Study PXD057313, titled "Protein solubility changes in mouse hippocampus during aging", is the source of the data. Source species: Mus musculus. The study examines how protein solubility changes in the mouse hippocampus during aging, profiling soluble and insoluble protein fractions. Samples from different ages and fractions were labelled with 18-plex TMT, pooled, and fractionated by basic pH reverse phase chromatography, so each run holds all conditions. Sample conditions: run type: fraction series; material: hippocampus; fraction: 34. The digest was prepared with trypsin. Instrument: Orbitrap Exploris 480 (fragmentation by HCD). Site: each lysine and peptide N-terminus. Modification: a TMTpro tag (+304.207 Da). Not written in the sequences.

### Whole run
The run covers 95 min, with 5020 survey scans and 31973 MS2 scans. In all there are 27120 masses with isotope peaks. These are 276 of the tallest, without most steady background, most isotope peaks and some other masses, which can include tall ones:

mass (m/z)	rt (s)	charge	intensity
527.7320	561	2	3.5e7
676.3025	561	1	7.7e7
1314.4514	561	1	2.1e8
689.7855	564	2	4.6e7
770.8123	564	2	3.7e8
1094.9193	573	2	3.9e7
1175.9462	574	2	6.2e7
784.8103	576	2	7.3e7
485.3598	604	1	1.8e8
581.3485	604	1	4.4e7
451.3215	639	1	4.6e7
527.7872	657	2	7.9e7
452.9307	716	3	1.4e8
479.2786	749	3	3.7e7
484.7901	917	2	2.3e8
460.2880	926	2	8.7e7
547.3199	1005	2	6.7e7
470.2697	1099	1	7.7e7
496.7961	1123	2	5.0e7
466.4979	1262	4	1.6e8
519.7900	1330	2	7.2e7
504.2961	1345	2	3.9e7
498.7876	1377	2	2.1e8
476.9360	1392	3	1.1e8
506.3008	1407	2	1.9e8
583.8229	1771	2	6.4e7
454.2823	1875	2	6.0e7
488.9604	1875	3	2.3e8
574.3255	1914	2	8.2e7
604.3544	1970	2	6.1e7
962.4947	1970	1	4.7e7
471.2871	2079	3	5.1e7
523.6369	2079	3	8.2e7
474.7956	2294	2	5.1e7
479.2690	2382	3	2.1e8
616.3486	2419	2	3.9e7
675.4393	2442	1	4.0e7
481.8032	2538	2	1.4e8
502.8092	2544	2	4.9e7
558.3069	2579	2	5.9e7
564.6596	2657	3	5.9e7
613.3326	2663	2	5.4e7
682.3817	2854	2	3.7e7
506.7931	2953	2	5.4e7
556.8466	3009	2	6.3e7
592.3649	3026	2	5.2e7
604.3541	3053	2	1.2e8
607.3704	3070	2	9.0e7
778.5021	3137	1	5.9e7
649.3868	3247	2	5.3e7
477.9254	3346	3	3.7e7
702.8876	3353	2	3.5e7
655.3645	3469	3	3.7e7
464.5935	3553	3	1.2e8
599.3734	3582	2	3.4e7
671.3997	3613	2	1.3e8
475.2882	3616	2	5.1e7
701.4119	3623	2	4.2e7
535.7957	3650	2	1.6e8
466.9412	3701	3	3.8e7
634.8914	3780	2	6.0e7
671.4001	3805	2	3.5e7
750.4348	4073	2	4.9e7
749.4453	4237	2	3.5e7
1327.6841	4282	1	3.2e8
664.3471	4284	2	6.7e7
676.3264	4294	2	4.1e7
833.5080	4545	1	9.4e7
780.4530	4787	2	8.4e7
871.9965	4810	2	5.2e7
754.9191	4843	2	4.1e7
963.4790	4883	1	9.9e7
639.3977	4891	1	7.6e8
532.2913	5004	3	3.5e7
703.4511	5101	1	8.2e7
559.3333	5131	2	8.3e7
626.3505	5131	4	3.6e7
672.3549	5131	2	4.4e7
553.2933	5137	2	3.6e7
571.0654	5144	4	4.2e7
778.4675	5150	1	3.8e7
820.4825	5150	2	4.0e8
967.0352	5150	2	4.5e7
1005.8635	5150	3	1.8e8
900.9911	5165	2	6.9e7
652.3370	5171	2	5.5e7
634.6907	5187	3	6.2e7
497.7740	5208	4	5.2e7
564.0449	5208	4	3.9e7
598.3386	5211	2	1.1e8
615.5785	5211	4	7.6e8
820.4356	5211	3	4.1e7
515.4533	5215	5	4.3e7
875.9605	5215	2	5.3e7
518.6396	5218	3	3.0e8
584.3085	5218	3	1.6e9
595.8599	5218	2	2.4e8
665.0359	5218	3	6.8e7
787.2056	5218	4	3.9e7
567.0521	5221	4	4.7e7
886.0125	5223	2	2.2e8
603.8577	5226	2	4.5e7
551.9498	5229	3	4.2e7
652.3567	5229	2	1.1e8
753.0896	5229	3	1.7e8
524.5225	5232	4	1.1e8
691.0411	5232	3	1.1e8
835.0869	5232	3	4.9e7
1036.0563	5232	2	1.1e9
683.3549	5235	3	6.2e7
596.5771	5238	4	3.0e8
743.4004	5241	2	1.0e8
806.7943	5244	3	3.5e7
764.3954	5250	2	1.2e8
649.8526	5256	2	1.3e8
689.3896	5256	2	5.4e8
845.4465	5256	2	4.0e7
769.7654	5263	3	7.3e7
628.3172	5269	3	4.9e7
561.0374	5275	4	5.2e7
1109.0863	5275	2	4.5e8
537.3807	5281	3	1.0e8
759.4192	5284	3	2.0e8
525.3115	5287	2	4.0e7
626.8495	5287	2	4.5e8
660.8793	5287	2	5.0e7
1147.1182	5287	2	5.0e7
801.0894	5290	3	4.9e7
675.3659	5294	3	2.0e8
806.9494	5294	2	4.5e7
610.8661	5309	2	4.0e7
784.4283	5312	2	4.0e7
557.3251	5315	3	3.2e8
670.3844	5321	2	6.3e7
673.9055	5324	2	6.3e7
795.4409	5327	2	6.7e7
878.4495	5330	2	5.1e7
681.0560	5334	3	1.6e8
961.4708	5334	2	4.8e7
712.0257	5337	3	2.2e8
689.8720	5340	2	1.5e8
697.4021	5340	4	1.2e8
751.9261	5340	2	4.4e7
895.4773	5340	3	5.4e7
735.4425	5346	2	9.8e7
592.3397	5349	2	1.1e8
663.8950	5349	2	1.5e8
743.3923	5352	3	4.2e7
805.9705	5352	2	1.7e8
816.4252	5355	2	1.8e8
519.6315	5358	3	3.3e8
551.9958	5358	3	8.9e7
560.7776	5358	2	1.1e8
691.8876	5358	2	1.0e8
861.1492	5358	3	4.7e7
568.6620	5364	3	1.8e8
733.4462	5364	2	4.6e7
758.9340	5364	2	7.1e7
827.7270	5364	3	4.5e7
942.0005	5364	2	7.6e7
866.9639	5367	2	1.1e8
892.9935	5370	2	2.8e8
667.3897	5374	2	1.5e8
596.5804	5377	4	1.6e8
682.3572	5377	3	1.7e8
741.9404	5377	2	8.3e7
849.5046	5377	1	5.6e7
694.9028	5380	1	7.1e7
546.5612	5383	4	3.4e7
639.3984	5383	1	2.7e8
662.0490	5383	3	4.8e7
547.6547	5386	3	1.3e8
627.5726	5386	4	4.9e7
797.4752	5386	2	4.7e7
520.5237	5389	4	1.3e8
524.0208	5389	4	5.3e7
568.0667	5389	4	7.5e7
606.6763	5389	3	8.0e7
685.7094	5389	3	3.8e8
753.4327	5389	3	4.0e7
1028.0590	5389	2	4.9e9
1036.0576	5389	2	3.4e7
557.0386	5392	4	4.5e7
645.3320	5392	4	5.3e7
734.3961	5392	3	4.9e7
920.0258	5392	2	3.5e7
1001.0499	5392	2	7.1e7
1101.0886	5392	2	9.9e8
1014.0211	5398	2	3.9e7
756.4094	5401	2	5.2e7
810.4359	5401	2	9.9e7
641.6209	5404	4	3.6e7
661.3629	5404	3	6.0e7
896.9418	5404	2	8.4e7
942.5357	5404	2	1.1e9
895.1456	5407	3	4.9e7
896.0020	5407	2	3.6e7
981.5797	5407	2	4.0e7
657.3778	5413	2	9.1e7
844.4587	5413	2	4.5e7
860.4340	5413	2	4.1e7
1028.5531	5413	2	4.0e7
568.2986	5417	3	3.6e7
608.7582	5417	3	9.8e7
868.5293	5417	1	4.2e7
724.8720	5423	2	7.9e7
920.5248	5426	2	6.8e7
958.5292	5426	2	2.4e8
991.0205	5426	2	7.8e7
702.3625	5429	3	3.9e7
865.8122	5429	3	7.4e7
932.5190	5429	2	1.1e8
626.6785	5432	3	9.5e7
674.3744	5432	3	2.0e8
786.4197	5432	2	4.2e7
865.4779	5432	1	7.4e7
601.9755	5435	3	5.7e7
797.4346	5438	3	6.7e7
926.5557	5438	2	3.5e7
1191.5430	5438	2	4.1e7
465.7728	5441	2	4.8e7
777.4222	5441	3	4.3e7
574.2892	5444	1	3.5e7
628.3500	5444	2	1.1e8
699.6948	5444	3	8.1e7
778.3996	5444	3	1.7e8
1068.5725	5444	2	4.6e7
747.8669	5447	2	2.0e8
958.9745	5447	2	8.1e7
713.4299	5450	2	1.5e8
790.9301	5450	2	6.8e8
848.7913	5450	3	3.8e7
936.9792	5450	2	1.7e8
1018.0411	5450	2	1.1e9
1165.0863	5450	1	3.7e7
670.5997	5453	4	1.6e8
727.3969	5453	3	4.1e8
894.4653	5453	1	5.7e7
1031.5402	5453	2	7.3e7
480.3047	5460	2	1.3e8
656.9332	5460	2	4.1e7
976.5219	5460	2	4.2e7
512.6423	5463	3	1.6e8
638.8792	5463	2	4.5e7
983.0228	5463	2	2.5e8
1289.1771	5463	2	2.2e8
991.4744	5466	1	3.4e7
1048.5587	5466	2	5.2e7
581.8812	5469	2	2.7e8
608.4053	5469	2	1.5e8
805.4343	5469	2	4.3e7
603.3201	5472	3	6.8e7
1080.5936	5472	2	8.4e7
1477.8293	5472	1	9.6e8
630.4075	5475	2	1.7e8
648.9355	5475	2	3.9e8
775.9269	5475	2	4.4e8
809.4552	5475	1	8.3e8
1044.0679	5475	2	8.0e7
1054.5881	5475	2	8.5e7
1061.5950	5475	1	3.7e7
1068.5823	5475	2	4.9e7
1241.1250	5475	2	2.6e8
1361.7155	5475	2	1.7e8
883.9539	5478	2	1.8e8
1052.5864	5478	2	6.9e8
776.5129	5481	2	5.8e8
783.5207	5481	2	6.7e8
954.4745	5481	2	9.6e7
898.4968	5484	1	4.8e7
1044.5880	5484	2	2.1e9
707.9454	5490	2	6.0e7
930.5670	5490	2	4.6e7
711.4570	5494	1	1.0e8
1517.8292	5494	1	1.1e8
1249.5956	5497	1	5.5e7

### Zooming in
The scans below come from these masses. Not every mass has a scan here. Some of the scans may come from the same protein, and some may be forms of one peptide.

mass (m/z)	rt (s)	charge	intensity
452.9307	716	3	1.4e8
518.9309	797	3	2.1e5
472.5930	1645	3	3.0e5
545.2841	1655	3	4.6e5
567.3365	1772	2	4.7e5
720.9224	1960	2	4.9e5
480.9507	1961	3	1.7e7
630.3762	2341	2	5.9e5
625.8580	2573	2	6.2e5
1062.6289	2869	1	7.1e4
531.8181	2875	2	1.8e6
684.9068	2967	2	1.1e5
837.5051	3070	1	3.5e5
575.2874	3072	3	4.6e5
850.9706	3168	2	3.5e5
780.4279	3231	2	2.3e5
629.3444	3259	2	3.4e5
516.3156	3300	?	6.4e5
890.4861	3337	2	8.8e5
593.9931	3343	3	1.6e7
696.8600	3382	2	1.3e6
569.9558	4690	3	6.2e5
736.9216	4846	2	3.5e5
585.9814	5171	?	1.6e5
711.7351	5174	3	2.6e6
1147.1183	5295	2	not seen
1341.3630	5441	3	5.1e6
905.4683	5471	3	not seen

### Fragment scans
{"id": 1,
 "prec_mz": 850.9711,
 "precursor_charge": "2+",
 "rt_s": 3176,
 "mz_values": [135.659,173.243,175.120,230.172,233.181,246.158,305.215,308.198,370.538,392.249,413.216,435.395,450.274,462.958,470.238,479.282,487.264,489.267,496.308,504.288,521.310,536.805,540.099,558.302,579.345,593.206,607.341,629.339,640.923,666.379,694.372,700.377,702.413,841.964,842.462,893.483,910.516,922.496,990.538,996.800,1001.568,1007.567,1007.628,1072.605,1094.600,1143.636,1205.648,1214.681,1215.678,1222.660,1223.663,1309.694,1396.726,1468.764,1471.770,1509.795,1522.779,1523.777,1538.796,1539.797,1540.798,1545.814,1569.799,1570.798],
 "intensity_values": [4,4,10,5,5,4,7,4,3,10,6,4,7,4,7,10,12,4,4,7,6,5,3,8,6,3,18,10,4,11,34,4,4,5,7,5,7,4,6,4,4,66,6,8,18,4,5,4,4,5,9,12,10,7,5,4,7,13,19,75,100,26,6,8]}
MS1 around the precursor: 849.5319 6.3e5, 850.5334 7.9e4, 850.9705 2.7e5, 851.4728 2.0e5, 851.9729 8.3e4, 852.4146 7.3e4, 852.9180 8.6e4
Best hit: SSQSPPLAAAGPSAR
Confidence: 99%
From: E3 ubiquitin-protein ligase TTC3 (Ttc3, O88196)
Peaks accounted for: 1007.57 -> y11+ | 694.37 -> b4+ | 607.34 -> b3+ | 1094.60 -> y12+ | 487.26 -> y5+ | 1309.69 -> y14+ | 666.38 -> a4+ | 175.12 -> y1+ | 392.25 -> b1+ | 479.28 -> b2+ | 629.34 -> y7+ | 1072.61 -> b8+ | 558.30 -> y6+ | 470.24 -> y5-NH3+ | 504.29 -> y11++ | 305.22 -> whole tag | 450.27 -> int(PPLAA) | 910.52 -> y10+ | 842.46 -> prec-NH3++ | 521.31 -> int(PPLAAA) | 413.22 -> y4-NH3+ | 990.54 -> y11-NH3+ | 579.35 -> a3+ | 841.96 -> prec-H2O++ | 1222.66 -> y13+ | 893.48 -> y10-NH3+ | 1001.57 -> b7+ | 1143.64 -> b9+ | 246.16 -> y2+ | 1215.68 -> b10+ 13C | 1509.80 -> b14-NH3+ | 700.38 -> y8+ | 1214.68 -> b10+ | 308.20 -> int(PPL)

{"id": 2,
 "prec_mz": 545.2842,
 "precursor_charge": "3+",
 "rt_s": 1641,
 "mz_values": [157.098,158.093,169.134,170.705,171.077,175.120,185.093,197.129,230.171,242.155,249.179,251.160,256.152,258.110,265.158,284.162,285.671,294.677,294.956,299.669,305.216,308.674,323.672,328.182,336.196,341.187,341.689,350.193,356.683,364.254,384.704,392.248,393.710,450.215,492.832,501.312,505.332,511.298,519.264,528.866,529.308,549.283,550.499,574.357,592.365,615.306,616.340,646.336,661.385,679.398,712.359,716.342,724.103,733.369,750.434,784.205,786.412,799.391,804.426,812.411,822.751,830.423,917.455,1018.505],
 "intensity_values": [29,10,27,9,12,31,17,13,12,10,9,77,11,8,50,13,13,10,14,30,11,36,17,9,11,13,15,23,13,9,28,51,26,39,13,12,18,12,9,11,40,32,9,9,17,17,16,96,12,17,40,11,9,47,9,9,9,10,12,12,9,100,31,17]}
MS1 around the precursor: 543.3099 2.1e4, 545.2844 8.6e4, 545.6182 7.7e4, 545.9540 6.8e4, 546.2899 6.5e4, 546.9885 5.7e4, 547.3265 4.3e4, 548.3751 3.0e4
Best hit: SHSTSPSPVSMGR
Confidence: 99%
From: Neuronal tyrosine-phosphorylated phosphoinositide-3-kinase adapter 2 (Nyap2, Q8BM65)
Peaks accounted for: 830.42 -> y8+ | 646.34 -> y6+ | 392.25 -> b1+ | 265.16 -> b2++ | 733.37 -> y7+ | 529.31 -> b2+ | 450.22 -> y4+ | 308.67 -> b3++ | 549.28 -> y5+ | 175.12 -> y1+ | 917.46 -> y9+ | 299.67 -> b3-H2O++ | 157.10 -> int(SP-CO) | 169.13 -> int(PV-CO) | 393.71 -> b5-H2O++ | 350.19 -> b4-H2O++ | 185.09 -> int(SP) | 323.67 -> y6++ | 1018.51 -> y10+ | 616.34 -> b3+ | 284.16 -> int(SPV) | 197.13 -> int(PV) | 501.31 -> a2+ | 804.43 -> b5+ | 511.30 -> b2-H2O+ | 812.41 -> y8-H2O+ | 305.22 -> whole tag | 256.15 -> b2-H2O++ | 716.34 -> y7-NH3+ | 158.09 -> y1-NH3+ | 786.41 -> b5-H2O+ | 364.25 -> a1+
Further peaks fit a co-eluting peptide: TVSSASSPAMTHR (3+, m/z 545.95): 505.33 -> b2+ | 592.37 -> b3+ | 615.31 -> y5+ | 679.40 -> b4+ | 712.36 -> y6+ | 750.43 -> b5+ | 799.39 -> y7+

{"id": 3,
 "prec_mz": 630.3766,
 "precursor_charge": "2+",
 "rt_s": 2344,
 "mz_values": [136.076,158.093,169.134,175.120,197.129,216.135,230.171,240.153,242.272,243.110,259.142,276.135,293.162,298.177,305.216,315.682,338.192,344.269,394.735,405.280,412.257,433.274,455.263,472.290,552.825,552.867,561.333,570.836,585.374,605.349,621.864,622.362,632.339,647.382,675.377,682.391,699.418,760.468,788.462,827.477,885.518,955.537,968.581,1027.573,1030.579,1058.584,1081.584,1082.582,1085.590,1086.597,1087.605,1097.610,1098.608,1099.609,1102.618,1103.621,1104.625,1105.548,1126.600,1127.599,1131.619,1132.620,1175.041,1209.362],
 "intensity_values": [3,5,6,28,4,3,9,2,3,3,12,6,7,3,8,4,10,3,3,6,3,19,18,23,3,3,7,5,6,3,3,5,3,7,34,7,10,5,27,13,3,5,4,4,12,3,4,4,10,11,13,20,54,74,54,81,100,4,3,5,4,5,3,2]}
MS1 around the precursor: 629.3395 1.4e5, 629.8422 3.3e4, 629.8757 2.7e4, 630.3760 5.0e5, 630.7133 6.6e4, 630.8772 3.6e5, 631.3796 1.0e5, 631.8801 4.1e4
Best hit: QQNLPVTR
Confidence: 99%
From: Sec1 family domain-containing protein 1 (Scfd1, Q8BRF7)
Peaks accounted for: 675.38 -> b3+ | 175.12 -> y1+ | 788.46 -> b4+ | 472.29 -> y4+ | 433.27 -> b1+ | 455.26 -> y4-NH3+ | 827.48 -> y7+ | 259.14 -> y2-NH3+ | 699.42 -> y6+ | 305.22 -> whole tag | 561.33 -> b2+ | 682.39 -> y6-NH3+ | 647.38 -> a3+ | 585.37 -> y5+ | 405.28 -> a1+ | 760.47 -> a4+ | 158.09 -> y1-NH3+ | 622.36 -> prec-NH3++ 13C | 621.86 -> prec-NH3++ | 885.52 -> b5+ | 298.18 -> int(PVT)

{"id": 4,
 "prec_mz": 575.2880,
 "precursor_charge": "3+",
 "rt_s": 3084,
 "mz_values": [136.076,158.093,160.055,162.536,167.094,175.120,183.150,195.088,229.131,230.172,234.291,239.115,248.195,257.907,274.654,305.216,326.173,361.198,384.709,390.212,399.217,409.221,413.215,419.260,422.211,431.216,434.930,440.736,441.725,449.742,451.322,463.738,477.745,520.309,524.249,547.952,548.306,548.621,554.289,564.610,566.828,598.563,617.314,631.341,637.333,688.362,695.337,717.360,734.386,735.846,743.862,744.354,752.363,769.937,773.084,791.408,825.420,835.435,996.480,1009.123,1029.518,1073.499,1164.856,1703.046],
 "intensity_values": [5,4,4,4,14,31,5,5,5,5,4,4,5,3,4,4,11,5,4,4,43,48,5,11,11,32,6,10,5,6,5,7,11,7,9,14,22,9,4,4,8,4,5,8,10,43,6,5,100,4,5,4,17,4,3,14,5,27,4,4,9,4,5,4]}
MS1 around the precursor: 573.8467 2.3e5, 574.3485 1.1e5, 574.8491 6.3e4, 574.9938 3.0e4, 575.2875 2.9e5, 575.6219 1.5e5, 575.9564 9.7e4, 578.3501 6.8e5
Best hit: NEM(+15.99)GHTPLDYAR
Confidence: 99%
From: Mitochondrial disaggregase (Clpb, Q60649)
Peaks accounted for: 734.39 -> y6+ | 409.22 -> y3+ | 688.36 -> b4-CH4SO+ | 175.12 -> y1+ | 835.44 -> y7+ | 548.31 -> b2+ | 752.36 -> b4+ | 167.09 -> int(GH-CO) | 326.17 -> int(PLD) | 419.26 -> b1+ | 477.75 -> y8-H2O++ | 637.33 -> y5+ | 524.25 -> y4+ | 1029.52 -> y9+ | 631.34 -> b3-CH4SO+ | 520.31 -> a2+ | 695.34 -> b3+ | 229.13 -> y2-NH3+ | 717.36 -> y6-NH3+ | 195.09 -> int(GH) | 825.42 -> b5-CH4SO+ | 136.08 -> Y immonium | 158.09 -> y1-NH3+ | 305.22 -> whole tag | 239.12 -> int(HT)

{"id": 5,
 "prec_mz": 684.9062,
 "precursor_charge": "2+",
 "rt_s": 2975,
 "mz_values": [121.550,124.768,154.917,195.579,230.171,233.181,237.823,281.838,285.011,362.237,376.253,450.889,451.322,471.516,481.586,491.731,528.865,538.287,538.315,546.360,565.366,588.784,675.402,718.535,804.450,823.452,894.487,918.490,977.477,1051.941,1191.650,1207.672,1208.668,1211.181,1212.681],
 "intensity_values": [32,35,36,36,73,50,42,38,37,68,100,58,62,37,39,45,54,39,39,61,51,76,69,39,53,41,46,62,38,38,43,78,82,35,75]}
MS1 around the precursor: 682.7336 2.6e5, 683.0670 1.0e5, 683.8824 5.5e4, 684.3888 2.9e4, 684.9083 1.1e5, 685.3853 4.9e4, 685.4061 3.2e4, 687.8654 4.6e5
Best hit: GIAEENK
Confidence: 85%
Other possibilities: GLAEENK (10%)
From: HECT-type E3 ubiquitin transferase (Herc1, E9PZP8)
Peaks accounted for (best match): 675.40 -> b4+ | 362.24 -> b1+ | 451.32 -> y1+ | 918.49 -> b6+ | 546.36 -> b3+ | 804.45 -> b5+ | 565.37 -> y2+ | 894.49 -> y5+ | 823.45 -> y4+

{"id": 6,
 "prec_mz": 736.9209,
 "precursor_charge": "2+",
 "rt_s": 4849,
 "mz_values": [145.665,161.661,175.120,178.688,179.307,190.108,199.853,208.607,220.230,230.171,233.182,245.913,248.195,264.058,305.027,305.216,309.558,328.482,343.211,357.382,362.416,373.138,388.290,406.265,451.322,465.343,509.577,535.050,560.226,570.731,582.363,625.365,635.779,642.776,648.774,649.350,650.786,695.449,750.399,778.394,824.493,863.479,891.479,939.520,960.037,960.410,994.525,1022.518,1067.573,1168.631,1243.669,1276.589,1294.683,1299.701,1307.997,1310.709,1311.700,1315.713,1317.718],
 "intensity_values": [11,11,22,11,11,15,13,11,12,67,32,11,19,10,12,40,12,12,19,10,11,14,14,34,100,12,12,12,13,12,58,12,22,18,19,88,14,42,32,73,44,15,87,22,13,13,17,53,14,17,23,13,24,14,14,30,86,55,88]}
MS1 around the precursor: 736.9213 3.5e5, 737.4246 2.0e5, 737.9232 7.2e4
Best hit: TQDELMK
Confidence: 99%
From: Band 4.1-like protein 3 (Epb41l3, Q9WV92)
Peaks accounted for: 451.32 -> y1+ | 649.35 -> b3+ | 891.48 -> b5+ | 778.39 -> b4+ | 582.36 -> y2+ | 1022.52 -> b6+ | 824.49 -> y4+ | 695.45 -> y3+ | 305.22 -> whole tag | 406.27 -> b1+ | 750.40 -> a4+ | 939.52 -> y5+ | 994.53 -> a6+ | 863.48 -> a5+ | 373.14 -> int(QDE) | 1067.57 -> y6+

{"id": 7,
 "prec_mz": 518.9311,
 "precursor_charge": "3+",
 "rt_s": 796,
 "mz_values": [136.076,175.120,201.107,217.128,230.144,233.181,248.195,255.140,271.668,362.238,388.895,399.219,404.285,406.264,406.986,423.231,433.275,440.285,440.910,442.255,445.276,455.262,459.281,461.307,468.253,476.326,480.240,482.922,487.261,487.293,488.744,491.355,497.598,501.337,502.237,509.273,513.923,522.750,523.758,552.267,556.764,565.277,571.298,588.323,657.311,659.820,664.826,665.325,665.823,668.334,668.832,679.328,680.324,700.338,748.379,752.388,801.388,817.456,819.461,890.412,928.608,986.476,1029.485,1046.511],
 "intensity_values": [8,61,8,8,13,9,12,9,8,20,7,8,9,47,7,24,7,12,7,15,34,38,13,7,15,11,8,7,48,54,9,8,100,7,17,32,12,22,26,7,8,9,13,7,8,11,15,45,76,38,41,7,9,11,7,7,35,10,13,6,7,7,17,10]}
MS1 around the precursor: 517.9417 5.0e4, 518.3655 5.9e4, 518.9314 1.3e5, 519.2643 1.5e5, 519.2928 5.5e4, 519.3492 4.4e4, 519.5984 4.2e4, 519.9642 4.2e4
Best hit: GM(+15.99)PMTEEQRR
Confidence: 99%
From: Neurobeachin (Nbea, Q9EPN1)
Peaks accounted for: 497.60 -> prec-CH4SO+++ | 175.12 -> y1+ | 801.39 -> y6-NH3+ | 445.28 -> b2-CH4SO+ | 509.27 -> b2+ | 523.76 -> y8++ | 362.24 -> b1+ | 1029.49 -> y8-NH3+ | 442.26 -> y3-NH3+ | 230.14 -> y3++ | 571.30 -> y4-NH3+ | 459.28 -> y3+ | 700.34 -> y5-NH3+ | 1046.51 -> y8+ | 588.32 -> y4+

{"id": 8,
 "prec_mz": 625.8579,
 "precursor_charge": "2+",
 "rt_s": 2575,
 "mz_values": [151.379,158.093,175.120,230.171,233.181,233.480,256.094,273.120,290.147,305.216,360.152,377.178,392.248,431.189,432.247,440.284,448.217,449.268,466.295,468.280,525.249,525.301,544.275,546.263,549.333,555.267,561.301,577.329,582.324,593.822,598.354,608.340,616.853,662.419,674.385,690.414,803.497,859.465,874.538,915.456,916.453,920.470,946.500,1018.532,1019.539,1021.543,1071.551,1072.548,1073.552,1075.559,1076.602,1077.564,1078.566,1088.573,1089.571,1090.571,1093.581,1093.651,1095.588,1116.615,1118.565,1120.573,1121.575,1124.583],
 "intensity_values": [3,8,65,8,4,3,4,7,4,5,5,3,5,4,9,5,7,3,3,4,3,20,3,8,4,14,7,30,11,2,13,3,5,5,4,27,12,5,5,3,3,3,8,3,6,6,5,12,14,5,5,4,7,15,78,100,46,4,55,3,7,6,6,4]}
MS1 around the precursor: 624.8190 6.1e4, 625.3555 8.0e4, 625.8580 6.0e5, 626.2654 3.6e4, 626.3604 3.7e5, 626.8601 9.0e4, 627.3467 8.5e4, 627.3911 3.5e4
Best hit: SGQILASDR
Confidence: 99%
From: Membrane-associated guanylate kinase, WW and PDZ domain-containing protein 3 (Magi3, Q9EQJ9)
Peaks accounted for: 175.12 -> y1+ | 577.33 -> b3+ | 690.41 -> b4+ | 803.50 -> b5+ | 158.09 -> y1-NH3+ | 448.22 -> y4+ | 561.30 -> y5+ | 273.12 -> y2-NH3+ | 874.54 -> b6+ | 616.85 -> prec-H2O++ | 360.15 -> y3-NH3+ | 392.25 -> b1+ | 1076.60 -> b8+ | 305.22 -> whole tag | 859.47 -> y8+ | 662.42 -> a4+ | 290.15 -> y2+ | 549.33 -> a3+ | 674.39 -> y6+ | 431.19 -> y4-NH3+ | 449.27 -> b2+ | 544.28 -> y5-NH3+ | 377.18 -> y3+

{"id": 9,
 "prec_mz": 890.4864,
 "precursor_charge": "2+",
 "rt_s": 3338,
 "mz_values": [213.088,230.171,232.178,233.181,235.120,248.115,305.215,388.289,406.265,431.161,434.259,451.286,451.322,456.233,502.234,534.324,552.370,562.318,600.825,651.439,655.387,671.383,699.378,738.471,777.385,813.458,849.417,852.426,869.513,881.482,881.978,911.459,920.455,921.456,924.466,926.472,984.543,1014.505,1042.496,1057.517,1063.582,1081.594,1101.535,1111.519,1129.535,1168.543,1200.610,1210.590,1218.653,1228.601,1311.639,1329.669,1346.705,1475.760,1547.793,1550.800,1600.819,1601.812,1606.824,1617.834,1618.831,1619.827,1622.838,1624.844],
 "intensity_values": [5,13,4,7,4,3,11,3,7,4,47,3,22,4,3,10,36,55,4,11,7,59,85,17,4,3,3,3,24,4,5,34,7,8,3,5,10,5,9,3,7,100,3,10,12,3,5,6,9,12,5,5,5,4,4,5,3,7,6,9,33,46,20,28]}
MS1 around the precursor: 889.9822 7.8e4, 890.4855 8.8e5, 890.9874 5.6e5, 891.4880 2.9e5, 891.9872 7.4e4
Best hit: EQHPDMSVTK
Confidence: 99%
From: Band 4.1-like protein 3 (Epb41l3, Q9WV92) (or a close relative)
Peaks accounted for: 1081.59 -> y7+ | 699.38 -> b3+ | 671.38 -> a3+ | 562.32 -> b2+ | 434.26 -> b1+ | 552.37 -> y2+ | 911.46 -> b5+ | 869.51 -> y5+ | 451.32 -> y1+ | 738.47 -> y4+ | 1228.60 -> b8+ | 1129.54 -> b7+ | 305.22 -> whole tag | 651.44 -> y3+ | 534.32 -> a2+ | 984.54 -> y6+ | 1111.52 -> b7-H2O+ | 1218.65 -> y8+ | 1042.50 -> b6+ | 406.27 -> a1+ | 1063.58 -> y7-H2O+ | 1210.59 -> b8-H2O+ | 1311.64 -> b9-H2O+ | 881.98 -> prec-NH3++ | 1014.51 -> a6+ | 213.09 -> int(PD) | 1200.61 -> a8+ | 1346.71 -> y9+ | 456.23 -> b5++ | 881.48 -> prec-H2O++ | 600.83 -> y8-H2O++ | 431.16 -> int(PDMS) | 235.12 -> int(HP) | 1101.54 -> a7+

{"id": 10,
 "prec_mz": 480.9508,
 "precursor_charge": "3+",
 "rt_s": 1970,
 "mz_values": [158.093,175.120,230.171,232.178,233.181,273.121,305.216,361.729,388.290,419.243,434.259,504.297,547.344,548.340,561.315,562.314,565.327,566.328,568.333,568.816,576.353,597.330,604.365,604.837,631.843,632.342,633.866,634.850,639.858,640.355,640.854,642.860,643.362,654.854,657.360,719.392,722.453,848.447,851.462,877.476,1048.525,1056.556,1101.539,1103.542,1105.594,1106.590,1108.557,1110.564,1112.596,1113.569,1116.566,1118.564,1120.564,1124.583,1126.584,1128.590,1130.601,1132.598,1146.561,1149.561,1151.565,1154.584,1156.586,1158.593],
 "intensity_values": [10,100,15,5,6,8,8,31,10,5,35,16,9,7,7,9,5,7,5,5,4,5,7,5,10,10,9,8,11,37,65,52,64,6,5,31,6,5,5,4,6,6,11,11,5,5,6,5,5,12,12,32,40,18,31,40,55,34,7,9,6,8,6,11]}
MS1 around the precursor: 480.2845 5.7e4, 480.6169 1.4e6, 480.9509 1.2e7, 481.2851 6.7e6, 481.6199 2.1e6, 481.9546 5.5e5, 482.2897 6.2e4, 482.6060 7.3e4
Best hit: EIGDKDR
Confidence: 99%
From: Band 4.1-like protein 3 (Epb41l3, Q9WV92)
Peaks accounted for: 175.12 -> y1+ | 434.26 -> b1+ | 361.73 -> y3++ | 719.39 -> b4+ | 504.30 -> y6++ | 158.09 -> y1-NH3+ | 547.34 -> b2+ | 633.87 -> b6++ | 305.22 -> whole tag | 273.12 -> y2-NH3+ | 604.37 -> b3+ | 722.45 -> y3+ | 419.24 -> y4++ | 877.48 -> y5-NH3+ | 576.35 -> b5++

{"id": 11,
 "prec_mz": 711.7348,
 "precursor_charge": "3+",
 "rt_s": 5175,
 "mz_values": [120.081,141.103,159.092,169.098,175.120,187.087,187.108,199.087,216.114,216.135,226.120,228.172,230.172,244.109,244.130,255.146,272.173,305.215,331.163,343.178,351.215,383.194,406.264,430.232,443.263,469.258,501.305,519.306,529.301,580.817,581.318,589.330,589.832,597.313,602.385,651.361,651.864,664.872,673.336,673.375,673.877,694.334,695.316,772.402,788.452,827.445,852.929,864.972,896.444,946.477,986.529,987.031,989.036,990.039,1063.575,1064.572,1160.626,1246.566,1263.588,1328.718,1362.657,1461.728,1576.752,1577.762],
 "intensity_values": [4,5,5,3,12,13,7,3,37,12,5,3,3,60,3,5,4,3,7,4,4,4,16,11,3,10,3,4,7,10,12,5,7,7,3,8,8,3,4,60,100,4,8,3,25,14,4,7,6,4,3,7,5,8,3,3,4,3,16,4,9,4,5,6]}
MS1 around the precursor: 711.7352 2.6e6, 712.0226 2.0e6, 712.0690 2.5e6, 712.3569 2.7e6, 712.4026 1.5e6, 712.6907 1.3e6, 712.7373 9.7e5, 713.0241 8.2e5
Best hit: TPVADPAPPRPPPYTPR
Confidence: 90%
From: DnaJ homolog subfamily C member 30, mitochondrial (Dnajc30, P59041)
Peaks accounted for: 673.38 -> y12++ | 788.45 -> b5+ | 406.26 -> b1+ | 827.45 -> y7+ | 581.32 -> y10-NH3++ 13C | 175.12 -> y1+ | 580.82 -> y10-NH3++ | 589.83 -> y10++ 13C | 255.15 -> y2-NH3+ | 589.33 -> y10++ | 383.19 -> int(PVAD) | 519.31 -> int(PAPPR) | 272.17 -> y2+ | 1328.72 -> y12-NH3+ | 1160.63 -> y10-NH3+ | 351.22 -> int(PPR) | 602.39 -> b3+ | 1064.57 -> y9-NH3+ 13C | 1063.58 -> y9-NH3+ | 305.22 -> whole tag

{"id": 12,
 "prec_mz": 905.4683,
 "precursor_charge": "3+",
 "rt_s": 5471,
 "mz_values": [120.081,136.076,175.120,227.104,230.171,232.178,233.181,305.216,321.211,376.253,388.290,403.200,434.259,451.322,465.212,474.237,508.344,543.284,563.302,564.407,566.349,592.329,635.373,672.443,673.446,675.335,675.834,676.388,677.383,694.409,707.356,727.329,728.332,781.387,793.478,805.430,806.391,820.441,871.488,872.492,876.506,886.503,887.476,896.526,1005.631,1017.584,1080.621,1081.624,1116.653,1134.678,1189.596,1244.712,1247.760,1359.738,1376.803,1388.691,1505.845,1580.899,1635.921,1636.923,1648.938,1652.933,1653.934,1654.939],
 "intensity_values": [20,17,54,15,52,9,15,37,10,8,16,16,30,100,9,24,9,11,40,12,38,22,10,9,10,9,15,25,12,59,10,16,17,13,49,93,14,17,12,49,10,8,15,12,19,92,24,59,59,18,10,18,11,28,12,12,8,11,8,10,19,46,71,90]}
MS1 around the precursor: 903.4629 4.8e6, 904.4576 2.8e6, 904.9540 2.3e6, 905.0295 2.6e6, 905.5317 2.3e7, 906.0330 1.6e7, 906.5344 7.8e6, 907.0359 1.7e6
Best hit: DGETIHQQLAQMGDLEAIDVAR
Confidence: 75%
From: ADP-ribosylhydrolase ARH1 (Adprh, P54923), if the peptide is right
Peaks accounted for: 175.12 -> y1+ | 305.22 -> whole tag | 820.44 -> b5+ | 1388.69 -> y13+ | 543.28 -> b7++ | 707.36 -> b4+ | 1189.60 -> y11+ | 886.50 -> y8+

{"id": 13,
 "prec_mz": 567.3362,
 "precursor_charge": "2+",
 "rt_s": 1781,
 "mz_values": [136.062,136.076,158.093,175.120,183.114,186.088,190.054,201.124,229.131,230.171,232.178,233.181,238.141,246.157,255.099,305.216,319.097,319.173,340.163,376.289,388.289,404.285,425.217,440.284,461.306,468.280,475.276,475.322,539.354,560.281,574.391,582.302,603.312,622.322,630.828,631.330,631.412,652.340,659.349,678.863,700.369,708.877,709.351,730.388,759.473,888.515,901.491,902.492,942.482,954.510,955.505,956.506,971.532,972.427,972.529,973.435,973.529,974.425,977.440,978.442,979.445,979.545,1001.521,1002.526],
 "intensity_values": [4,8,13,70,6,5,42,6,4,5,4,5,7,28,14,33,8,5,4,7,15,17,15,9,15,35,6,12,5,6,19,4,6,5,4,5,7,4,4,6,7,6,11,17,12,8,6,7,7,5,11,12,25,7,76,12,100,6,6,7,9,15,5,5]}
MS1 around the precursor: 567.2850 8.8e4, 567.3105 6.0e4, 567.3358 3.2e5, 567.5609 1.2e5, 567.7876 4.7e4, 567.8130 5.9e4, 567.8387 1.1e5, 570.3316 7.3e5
Best hit: VAVGQEAR
Confidence: 99%
From: NHS-like protein 2 (Nhsl2, B1AXH1)
Peaks accounted for: 175.12 -> y1+ | 305.22 -> whole tag | 246.16 -> y2+ | 574.39 -> b3+ | 404.29 -> b1+ | 730.39 -> y7+ | 158.09 -> y1-NH3+ | 475.32 -> b2+ | 759.47 -> b5+ | 888.52 -> b6+ | 631.41 -> b4+ | 376.29 -> a1+ | 560.28 -> y5+ | 229.13 -> y2-NH3+ | 659.35 -> y6+

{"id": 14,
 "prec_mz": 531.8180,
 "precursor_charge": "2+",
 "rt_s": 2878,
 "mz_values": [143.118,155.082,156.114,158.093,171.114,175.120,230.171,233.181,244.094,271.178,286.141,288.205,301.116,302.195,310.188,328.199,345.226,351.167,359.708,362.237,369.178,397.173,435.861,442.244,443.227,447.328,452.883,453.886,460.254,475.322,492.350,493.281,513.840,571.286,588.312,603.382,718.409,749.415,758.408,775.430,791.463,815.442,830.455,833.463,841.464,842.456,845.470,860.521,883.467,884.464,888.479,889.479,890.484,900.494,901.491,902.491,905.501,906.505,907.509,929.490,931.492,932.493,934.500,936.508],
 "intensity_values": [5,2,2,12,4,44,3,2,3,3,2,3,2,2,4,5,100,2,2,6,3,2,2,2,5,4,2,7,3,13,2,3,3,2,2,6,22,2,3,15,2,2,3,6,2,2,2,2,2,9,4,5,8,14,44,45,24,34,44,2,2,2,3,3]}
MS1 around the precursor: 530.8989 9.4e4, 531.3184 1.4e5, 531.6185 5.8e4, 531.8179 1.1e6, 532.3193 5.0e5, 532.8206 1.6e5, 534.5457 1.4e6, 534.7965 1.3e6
Best hit: GLQDGLR
Confidence: 99%
From: Guanine nucleotide-binding protein-like 1 (Gnl1, P36916)
Peaks accounted for: 345.23 -> y3+ | 175.12 -> y1+ | 718.41 -> b4+ | 775.43 -> b5+ | 475.32 -> b2+ | 158.09 -> y1-NH3+ | 362.24 -> b1+ | 603.38 -> b3+ | 328.20 -> y3-NH3+ | 443.23 -> y4-NH3+ | 143.12 -> int(GL-CO) | 171.11 -> int(GL) | 447.33 -> a2+ | 460.25 -> y4+ | 244.09 -> int(QD) | 271.18 -> y2-NH3+ | 758.41 -> b5-NH3+ | 288.21 -> y2+ | 588.31 -> y5+ | 442.24 -> y4-H2O+ | 301.12 -> int(QDG) | 571.29 -> y5-NH3+ | 286.14 -> int(DGL)

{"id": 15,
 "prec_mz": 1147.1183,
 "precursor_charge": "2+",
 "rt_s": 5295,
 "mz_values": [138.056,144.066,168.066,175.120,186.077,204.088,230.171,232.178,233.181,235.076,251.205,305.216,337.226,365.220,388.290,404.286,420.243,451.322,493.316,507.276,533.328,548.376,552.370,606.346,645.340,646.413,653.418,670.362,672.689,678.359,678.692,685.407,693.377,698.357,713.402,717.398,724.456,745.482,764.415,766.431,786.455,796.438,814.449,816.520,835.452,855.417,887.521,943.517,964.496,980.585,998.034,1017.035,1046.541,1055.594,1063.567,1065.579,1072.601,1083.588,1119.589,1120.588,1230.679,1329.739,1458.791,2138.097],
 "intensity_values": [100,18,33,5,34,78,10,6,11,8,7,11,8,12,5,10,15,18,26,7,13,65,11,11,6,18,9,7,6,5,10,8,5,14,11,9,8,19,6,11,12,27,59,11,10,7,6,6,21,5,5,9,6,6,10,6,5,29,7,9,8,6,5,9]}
Best hit: DSVSAAEVGTGQYATTK
Confidence: 99%
From: Band 4.1-like protein 3 (Epb41l3, Q9WV92)
Peaks accounted for: 964.50 -> b7+ | 451.32 -> y1+ | 420.24 -> b1+ | 305.22 -> whole tag | 552.37 -> y2+ | 606.35 -> b3+ | 835.45 -> b6+ | 1063.57 -> b8+ | 653.42 -> y3+ | 1120.59 -> b9+ | 1230.68 -> y9+ | 724.46 -> y4+ | 507.28 -> b2+ | 887.52 -> y5+ | 764.42 -> b5+ | 1329.74 -> y10+ | 1458.79 -> y11+ | 1072.60 -> y7+ | 693.38 -> b4+

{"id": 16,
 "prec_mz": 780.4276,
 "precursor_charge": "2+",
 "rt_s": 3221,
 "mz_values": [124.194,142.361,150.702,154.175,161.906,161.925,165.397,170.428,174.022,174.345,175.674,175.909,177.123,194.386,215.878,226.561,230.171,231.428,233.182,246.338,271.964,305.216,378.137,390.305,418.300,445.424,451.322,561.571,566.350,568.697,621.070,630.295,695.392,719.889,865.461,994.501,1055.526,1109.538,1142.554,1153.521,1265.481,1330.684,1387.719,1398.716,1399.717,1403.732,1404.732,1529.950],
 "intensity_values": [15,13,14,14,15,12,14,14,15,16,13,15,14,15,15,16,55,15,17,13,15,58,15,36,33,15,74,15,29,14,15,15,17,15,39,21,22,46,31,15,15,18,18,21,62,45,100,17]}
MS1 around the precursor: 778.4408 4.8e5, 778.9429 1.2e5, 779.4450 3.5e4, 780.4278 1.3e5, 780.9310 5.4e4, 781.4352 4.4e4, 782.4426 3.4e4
Best hit: LSSGSEEDK
Confidence: 99%
From: Cysteine and histidine-rich domain-containing protein 1 (Chordc1, Q9D1P4)
Peaks accounted for: 451.32 -> y1+ | 305.22 -> whole tag | 1109.54 -> b8+ | 865.46 -> b6+ | 390.31 -> a1+ | 418.30 -> b1+ | 1142.55 -> y8+ | 566.35 -> y2+ | 1055.53 -> y7+ | 994.50 -> b7+ | 695.39 -> y3+

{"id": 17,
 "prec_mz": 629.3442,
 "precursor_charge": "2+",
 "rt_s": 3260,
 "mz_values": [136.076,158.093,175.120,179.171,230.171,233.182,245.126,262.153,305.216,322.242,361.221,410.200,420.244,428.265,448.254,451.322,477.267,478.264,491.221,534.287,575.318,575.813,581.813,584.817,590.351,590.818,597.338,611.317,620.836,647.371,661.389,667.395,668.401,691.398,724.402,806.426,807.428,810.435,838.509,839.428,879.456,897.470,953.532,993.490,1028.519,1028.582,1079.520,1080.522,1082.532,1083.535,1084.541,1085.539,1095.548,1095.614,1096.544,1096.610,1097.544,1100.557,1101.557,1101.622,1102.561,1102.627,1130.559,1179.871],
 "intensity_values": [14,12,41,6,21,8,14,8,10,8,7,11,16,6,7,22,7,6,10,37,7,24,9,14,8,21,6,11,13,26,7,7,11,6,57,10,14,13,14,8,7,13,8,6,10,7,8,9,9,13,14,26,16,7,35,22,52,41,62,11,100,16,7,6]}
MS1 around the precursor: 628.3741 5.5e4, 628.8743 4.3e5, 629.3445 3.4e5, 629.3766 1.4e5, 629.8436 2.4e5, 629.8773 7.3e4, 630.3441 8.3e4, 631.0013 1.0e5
Best hit: NDIYSVSR
Confidence: 99%
From: ATP-dependent RNA helicase SUPV3L1, mitochondrial (Supv3l1, Q80YD1)
Peaks accounted for: 724.40 -> y6+ | 175.12 -> y1+ | 534.29 -> b2+ | 647.37 -> b3+ | 136.08 -> Y immonium | 245.13 -> y2-NH3+ | 897.47 -> b5+ | 810.44 -> b4+ | 620.84 -> prec-NH3++ | 158.09 -> y1-NH3+ | 611.32 -> y5+ | 305.22 -> whole tag | 262.15 -> y2+ | 839.43 -> y7+ | 361.22 -> y3+ | 879.46 -> b5-H2O+ | 448.25 -> y4+

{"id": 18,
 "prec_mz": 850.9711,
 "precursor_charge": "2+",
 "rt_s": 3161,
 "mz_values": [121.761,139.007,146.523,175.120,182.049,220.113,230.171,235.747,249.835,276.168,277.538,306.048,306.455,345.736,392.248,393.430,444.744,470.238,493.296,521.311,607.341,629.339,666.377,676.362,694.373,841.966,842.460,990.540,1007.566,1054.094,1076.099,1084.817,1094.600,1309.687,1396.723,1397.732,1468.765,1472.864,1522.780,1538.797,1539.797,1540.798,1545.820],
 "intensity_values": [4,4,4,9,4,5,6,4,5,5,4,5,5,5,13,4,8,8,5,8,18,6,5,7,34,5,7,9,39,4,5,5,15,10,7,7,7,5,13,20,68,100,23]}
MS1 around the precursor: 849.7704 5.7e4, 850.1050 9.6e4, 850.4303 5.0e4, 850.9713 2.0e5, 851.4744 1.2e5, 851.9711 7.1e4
The same precursor as scan 1 and at about the same time. Shared peaks include scan 1's b1+, b3+, b4+, y1+, y7+, y11+, y12+ and y14+.
Best hit: SSQSPPLAAAGPSAR
Confidence: 90%
From: E3 ubiquitin-protein ligase TTC3 (Ttc3, O88196)
Peaks accounted for: 1007.57 -> y11+ | 694.37 -> b4+ | 607.34 -> b3+ | 1094.60 -> y12+ | 392.25 -> b1+ | 1309.69 -> y14+ | 175.12 -> y1+ | 990.54 -> y11-NH3+ | 470.24 -> y5-NH3+ | 521.31 -> int(PPLAAA) | 842.46 -> prec-NH3++ | 676.36 -> b4-H2O+ | 629.34 -> y7+ | 666.38 -> a4+ | 841.97 -> prec-H2O++

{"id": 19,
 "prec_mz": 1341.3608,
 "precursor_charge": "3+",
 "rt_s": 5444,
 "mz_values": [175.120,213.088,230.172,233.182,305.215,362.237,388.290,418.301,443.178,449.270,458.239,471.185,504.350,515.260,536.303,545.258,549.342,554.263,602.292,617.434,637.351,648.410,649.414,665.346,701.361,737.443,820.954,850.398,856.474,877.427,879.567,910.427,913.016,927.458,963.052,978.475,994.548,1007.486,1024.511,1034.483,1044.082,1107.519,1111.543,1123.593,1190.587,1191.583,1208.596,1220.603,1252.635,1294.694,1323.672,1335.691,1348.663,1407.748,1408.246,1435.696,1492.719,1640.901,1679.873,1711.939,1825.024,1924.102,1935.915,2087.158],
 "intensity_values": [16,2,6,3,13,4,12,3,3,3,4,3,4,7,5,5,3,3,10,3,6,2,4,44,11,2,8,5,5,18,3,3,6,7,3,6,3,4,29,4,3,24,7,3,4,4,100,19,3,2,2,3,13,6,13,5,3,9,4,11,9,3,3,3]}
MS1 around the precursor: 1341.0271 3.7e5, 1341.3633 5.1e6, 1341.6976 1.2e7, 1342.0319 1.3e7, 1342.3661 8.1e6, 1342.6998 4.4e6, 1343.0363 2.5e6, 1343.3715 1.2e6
Best hit: GSSEPDTEIQSGGGTEVYVLAKPSPPEVSGPADR
Confidence: 99%
From: Tyrosine-protein phosphatase non-receptor type substrate 1 (Sirpa, P97797)
Peaks accounted for: 1208.60 -> y12+ | 665.35 -> b4+ | 1024.51 -> y10+ | 1107.52 -> b8+ | 1220.60 -> b9+ | 877.43 -> b6+ | 175.12 -> y1+ | 1348.66 -> b10+ | 1408.25 -> b22++ 13C | 305.22 -> whole tag | 701.36 -> y7+ | 1711.94 -> y14+ | 602.29 -> y6+ | 1640.90 -> y13+ | 1825.02 -> y15+ | 820.95 -> y13++ | 515.26 -> y5+ | 927.46 -> y9+ | 1111.54 -> y11+ | 978.48 -> b7+ | 637.35 -> a4+ | 913.02 -> y15++ | 1407.75 -> b22++ | 536.30 -> b3+ | 856.47 -> y14++ | 1435.70 -> b11+ | 458.24 -> y4+ | 1191.58 -> y12-H2O+ 13C | 1190.59 -> y12-H2O+ | 1007.49 -> y10-NH3+ | 362.24 -> b1+ | 504.35 -> int(AK) | 617.43 -> int(LAK) | 449.27 -> b2+ | 1924.10 -> y16+ | 1335.69 -> prec-NH3+++ | 443.18 -> int(EPDT) | 1492.72 -> b12+ | 910.43 -> y9-NH3+ | 2087.16 -> y17+ | 1935.92 -> b17+ | 1044.08 -> y17++ | 213.09 -> int(PD)

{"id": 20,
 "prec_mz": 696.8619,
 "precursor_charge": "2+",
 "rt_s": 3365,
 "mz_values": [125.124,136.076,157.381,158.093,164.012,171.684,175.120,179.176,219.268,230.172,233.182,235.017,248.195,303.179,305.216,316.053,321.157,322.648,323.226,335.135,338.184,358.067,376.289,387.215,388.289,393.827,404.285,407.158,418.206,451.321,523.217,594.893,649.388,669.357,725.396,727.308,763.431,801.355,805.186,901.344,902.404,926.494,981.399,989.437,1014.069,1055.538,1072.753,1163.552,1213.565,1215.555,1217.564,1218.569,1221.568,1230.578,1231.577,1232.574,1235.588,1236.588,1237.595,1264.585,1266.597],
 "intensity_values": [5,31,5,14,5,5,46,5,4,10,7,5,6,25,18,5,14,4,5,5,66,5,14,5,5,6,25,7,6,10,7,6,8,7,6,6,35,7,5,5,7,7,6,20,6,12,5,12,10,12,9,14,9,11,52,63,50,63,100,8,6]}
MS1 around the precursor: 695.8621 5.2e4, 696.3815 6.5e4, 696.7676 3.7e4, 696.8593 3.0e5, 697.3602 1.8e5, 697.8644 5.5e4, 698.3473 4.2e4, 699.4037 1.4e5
Best hit: VSTGNYEYR
Confidence: 99%
From: PRKCA-binding protein (Pick1, Q62083)
Peaks accounted for: 338.18 -> y2+ | 175.12 -> y1+ | 763.43 -> b5+ | 136.08 -> Y immonium | 404.29 -> b1+ | 989.44 -> y8+ | 305.22 -> whole tag | 376.29 -> a1+ | 158.09 -> y1-NH3+ | 321.16 -> y2-NH3+ | 1055.54 -> b7+ | 649.39 -> b4+ | 801.36 -> y6+ | 902.40 -> y7+ | 926.49 -> b6+ | 407.16 -> int(NYE) | 727.31 -> y5-NH3+ | 335.14 -> int(GNY)

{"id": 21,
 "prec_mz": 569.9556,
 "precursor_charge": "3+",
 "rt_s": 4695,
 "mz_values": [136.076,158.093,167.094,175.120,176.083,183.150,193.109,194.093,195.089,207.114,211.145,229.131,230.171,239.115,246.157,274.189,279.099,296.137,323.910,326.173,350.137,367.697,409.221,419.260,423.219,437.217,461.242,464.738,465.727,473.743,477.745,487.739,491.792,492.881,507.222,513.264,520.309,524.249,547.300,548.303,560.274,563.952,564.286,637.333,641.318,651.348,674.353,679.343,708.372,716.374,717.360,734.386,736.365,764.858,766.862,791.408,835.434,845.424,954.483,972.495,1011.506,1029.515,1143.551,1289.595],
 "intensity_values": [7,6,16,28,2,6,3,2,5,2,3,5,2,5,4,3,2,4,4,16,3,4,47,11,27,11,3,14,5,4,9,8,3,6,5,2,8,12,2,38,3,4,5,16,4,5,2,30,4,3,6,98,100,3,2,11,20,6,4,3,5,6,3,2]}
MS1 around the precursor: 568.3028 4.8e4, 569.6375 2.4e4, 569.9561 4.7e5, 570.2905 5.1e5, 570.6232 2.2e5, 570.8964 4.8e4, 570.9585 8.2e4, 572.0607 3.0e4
Compared with scan 4, the neutral mass is about 16.00 Da lighter. The peaks in common include that scan's b2+, y1+, y3+, y4+, y5+, y6+, y7+ and y9+. Moved by the same mass: that scan's b3+ to 679.34, b4+ to 736.37.
Best hit: NEMGHTPLDYAR
Confidence: 99%
From: Mitochondrial disaggregase (Clpb, Q60649)
Peaks accounted for: 736.37 -> b4+ | 734.39 -> y6+ | 409.22 -> y3+ | 548.30 -> b2+ | 679.34 -> b3+ | 175.12 -> y1+ | 835.43 -> y7+ | 637.33 -> y5+ | 167.09 -> int(GH-CO) | 326.17 -> int(PLD) | 524.25 -> y4+ | 437.22 -> b5++ | 419.26 -> b1+ | 477.75 -> y8-H2O++ | 520.31 -> a2+ | 487.74 -> b6++ | 136.08 -> Y immonium | 158.09 -> y1-NH3+ | 1029.52 -> y9+ | 717.36 -> y6-NH3+ | 183.15 -> int(PL-CO) | 1011.51 -> y9-H2O+ | 564.29 -> prec-H2O+++ 13C | 195.09 -> int(GH) | 507.22 -> y4-NH3+ | 239.12 -> int(HT) | 229.13 -> y2-NH3+ | 651.35 -> a3+ | 296.14 -> int(GHT) | 708.37 -> a4+ | 954.48 -> y8-H2O+ | 563.95 -> prec-H2O+++ | 367.70 -> y6++ | 641.32 -> b9-H2O++ | 246.16 -> y2+ | 560.27 -> int(PLDYA) | 211.15 -> int(PL) | 972.50 -> y8+ | 716.37 -> y6-H2O+ | 350.14 -> int(DYA) | 1289.60 -> y11+ | 279.10 -> int(DY)

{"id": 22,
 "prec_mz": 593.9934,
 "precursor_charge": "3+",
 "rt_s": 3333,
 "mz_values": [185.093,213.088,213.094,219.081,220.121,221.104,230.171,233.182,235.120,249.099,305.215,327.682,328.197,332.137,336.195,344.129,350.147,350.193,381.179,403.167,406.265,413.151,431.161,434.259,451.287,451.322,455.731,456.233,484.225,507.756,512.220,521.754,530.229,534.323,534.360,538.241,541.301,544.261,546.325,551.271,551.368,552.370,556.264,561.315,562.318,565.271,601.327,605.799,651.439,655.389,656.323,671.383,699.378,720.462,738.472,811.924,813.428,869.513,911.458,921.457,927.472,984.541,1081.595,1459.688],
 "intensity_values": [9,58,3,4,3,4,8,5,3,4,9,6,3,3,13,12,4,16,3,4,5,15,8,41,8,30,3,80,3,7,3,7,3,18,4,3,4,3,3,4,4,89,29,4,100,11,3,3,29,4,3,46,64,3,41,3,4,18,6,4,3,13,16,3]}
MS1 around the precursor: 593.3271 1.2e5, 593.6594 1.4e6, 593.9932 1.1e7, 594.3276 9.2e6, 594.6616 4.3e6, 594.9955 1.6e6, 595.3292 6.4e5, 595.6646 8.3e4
The same neutral mass as scan 9, in a different charge state and at about the same time. Shared peaks include scan 9's b5++, y1+, y2+, y3+, y4+, y5+, y6+ and y7+.
Best hit: EQHPDMSVTK
Confidence: 99%
From: Band 4.1-like protein 3 (Epb41l3, Q9WV92) (or a close relative)
Peaks accounted for: 562.32 -> b2+ | 552.37 -> y2+ | 456.23 -> b5++ | 699.38 -> b3+ | 213.09 -> int(PD) | 671.38 -> a3+ | 434.26 -> b1+ | 738.47 -> y4+ | 451.32 -> y1+ | 651.44 -> y3+ | 556.26 -> b7-H2O++ | 534.32 -> a2+ | 869.51 -> y5+ | 350.19 -> b3++ | 1081.60 -> y7+ | 984.54 -> y6+ | 344.13 -> int(PDM) | 565.27 -> b7++ | 305.22 -> whole tag | 185.09 -> int(PD-CO) | 431.16 -> int(PDMS) | 521.75 -> b6++ | 911.46 -> b5+ | 406.27 -> a1+ | 219.08 -> int(MS) | 541.30 -> y7++ | 534.36 -> y2-H2O+ | 350.15 -> int(HPD) | 605.80 -> b8-H2O++ | 530.23 -> int(PDMSV) | 720.46 -> y4-H2O+ | 656.32 -> b9-H2O++ | 235.12 -> int(HP)

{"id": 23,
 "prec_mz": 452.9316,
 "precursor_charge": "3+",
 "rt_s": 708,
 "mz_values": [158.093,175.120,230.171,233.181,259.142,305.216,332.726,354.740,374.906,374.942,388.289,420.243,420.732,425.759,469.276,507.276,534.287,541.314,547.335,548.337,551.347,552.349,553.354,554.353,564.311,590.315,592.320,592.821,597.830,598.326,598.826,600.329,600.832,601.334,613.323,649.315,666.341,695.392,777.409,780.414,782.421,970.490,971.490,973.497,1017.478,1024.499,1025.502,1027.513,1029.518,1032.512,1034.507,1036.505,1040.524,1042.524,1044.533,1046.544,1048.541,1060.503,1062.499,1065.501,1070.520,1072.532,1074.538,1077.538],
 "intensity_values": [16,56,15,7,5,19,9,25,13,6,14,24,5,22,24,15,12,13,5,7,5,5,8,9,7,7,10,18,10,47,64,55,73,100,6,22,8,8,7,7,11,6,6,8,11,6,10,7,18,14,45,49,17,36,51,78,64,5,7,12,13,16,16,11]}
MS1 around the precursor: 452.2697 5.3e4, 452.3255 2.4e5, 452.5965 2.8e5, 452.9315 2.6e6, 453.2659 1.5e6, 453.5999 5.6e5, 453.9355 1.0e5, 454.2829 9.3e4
Best hit: not identified

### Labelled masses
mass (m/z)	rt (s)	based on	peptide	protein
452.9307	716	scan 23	unknown	-
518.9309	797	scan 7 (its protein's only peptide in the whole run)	GM(+15.99)PMTEEQRR	Nbea (rests on one peptide)
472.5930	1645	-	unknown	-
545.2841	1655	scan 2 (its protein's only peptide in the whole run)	SHSTSPSPVSMGR	Nyap2 (rests on one peptide)
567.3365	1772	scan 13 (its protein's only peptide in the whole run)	VAVGQEAR	Nhsl2 (rests on one peptide)
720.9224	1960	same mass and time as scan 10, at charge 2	EIGDKDR	Epb41l3
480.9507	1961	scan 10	EIGDKDR	Epb41l3
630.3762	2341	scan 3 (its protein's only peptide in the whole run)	QQNLPVTR	Scfd1 (rests on one peptide)
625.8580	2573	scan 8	SGQILASDR	Magi3
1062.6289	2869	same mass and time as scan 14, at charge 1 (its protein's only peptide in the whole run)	GLQDGLR	Gnl1 (rests on one peptide)
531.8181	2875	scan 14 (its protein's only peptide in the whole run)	GLQDGLR	Gnl1 (rests on one peptide)
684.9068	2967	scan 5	GIAEENK	Herc1
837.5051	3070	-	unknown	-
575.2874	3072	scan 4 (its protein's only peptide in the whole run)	NEM(+15.99)GHTPLDYAR	Clpb (rests on one peptide)
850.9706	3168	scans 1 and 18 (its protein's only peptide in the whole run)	SSQSPPLAAAGPSAR	Ttc3 (rests on one peptide)
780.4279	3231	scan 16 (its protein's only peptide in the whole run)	LSSGSEEDK	Chordc1 (rests on one peptide)
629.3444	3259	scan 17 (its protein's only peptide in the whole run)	NDIYSVSR	Supv3l1 (rests on one peptide)
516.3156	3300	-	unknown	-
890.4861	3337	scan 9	EQHPDMSVTK	Epb41l3 (or a close relative)
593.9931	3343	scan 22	EQHPDMSVTK	Epb41l3 (or a close relative)
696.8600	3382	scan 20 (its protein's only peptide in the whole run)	VSTGNYEYR	Pick1 (rests on one peptide)
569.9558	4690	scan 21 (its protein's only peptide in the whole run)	NEMGHTPLDYAR	Clpb (rests on one peptide)
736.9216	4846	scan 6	TQDELMK	Epb41l3
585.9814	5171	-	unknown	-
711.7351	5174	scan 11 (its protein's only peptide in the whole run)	TPVADPAPPRPPPYTPR	Dnajc30 (rests on one peptide)
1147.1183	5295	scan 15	DSVSAAEVGTGQYATTK	Epb41l3
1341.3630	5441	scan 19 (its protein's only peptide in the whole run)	GSSEPDTEIQSGGGTEVYVLAKPSPPEVSGPADR	Sirpa (rests on one peptide)
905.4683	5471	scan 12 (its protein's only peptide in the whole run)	DGETIHQQLAQMGDLEAIDVAR (uncertain)	Adprh, if the peptide is right (rests on one peptide)

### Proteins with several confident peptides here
- Scans 6, 9, 10, 15 and 22: 4 peptides of Band 4.1-like protein 3 (Epb41l3, Q9WV92). These scans cover residues 69-75, 467-483, 563-569 and 904-913 of its 929 residues. 1 of the peptides could also come from a close relative.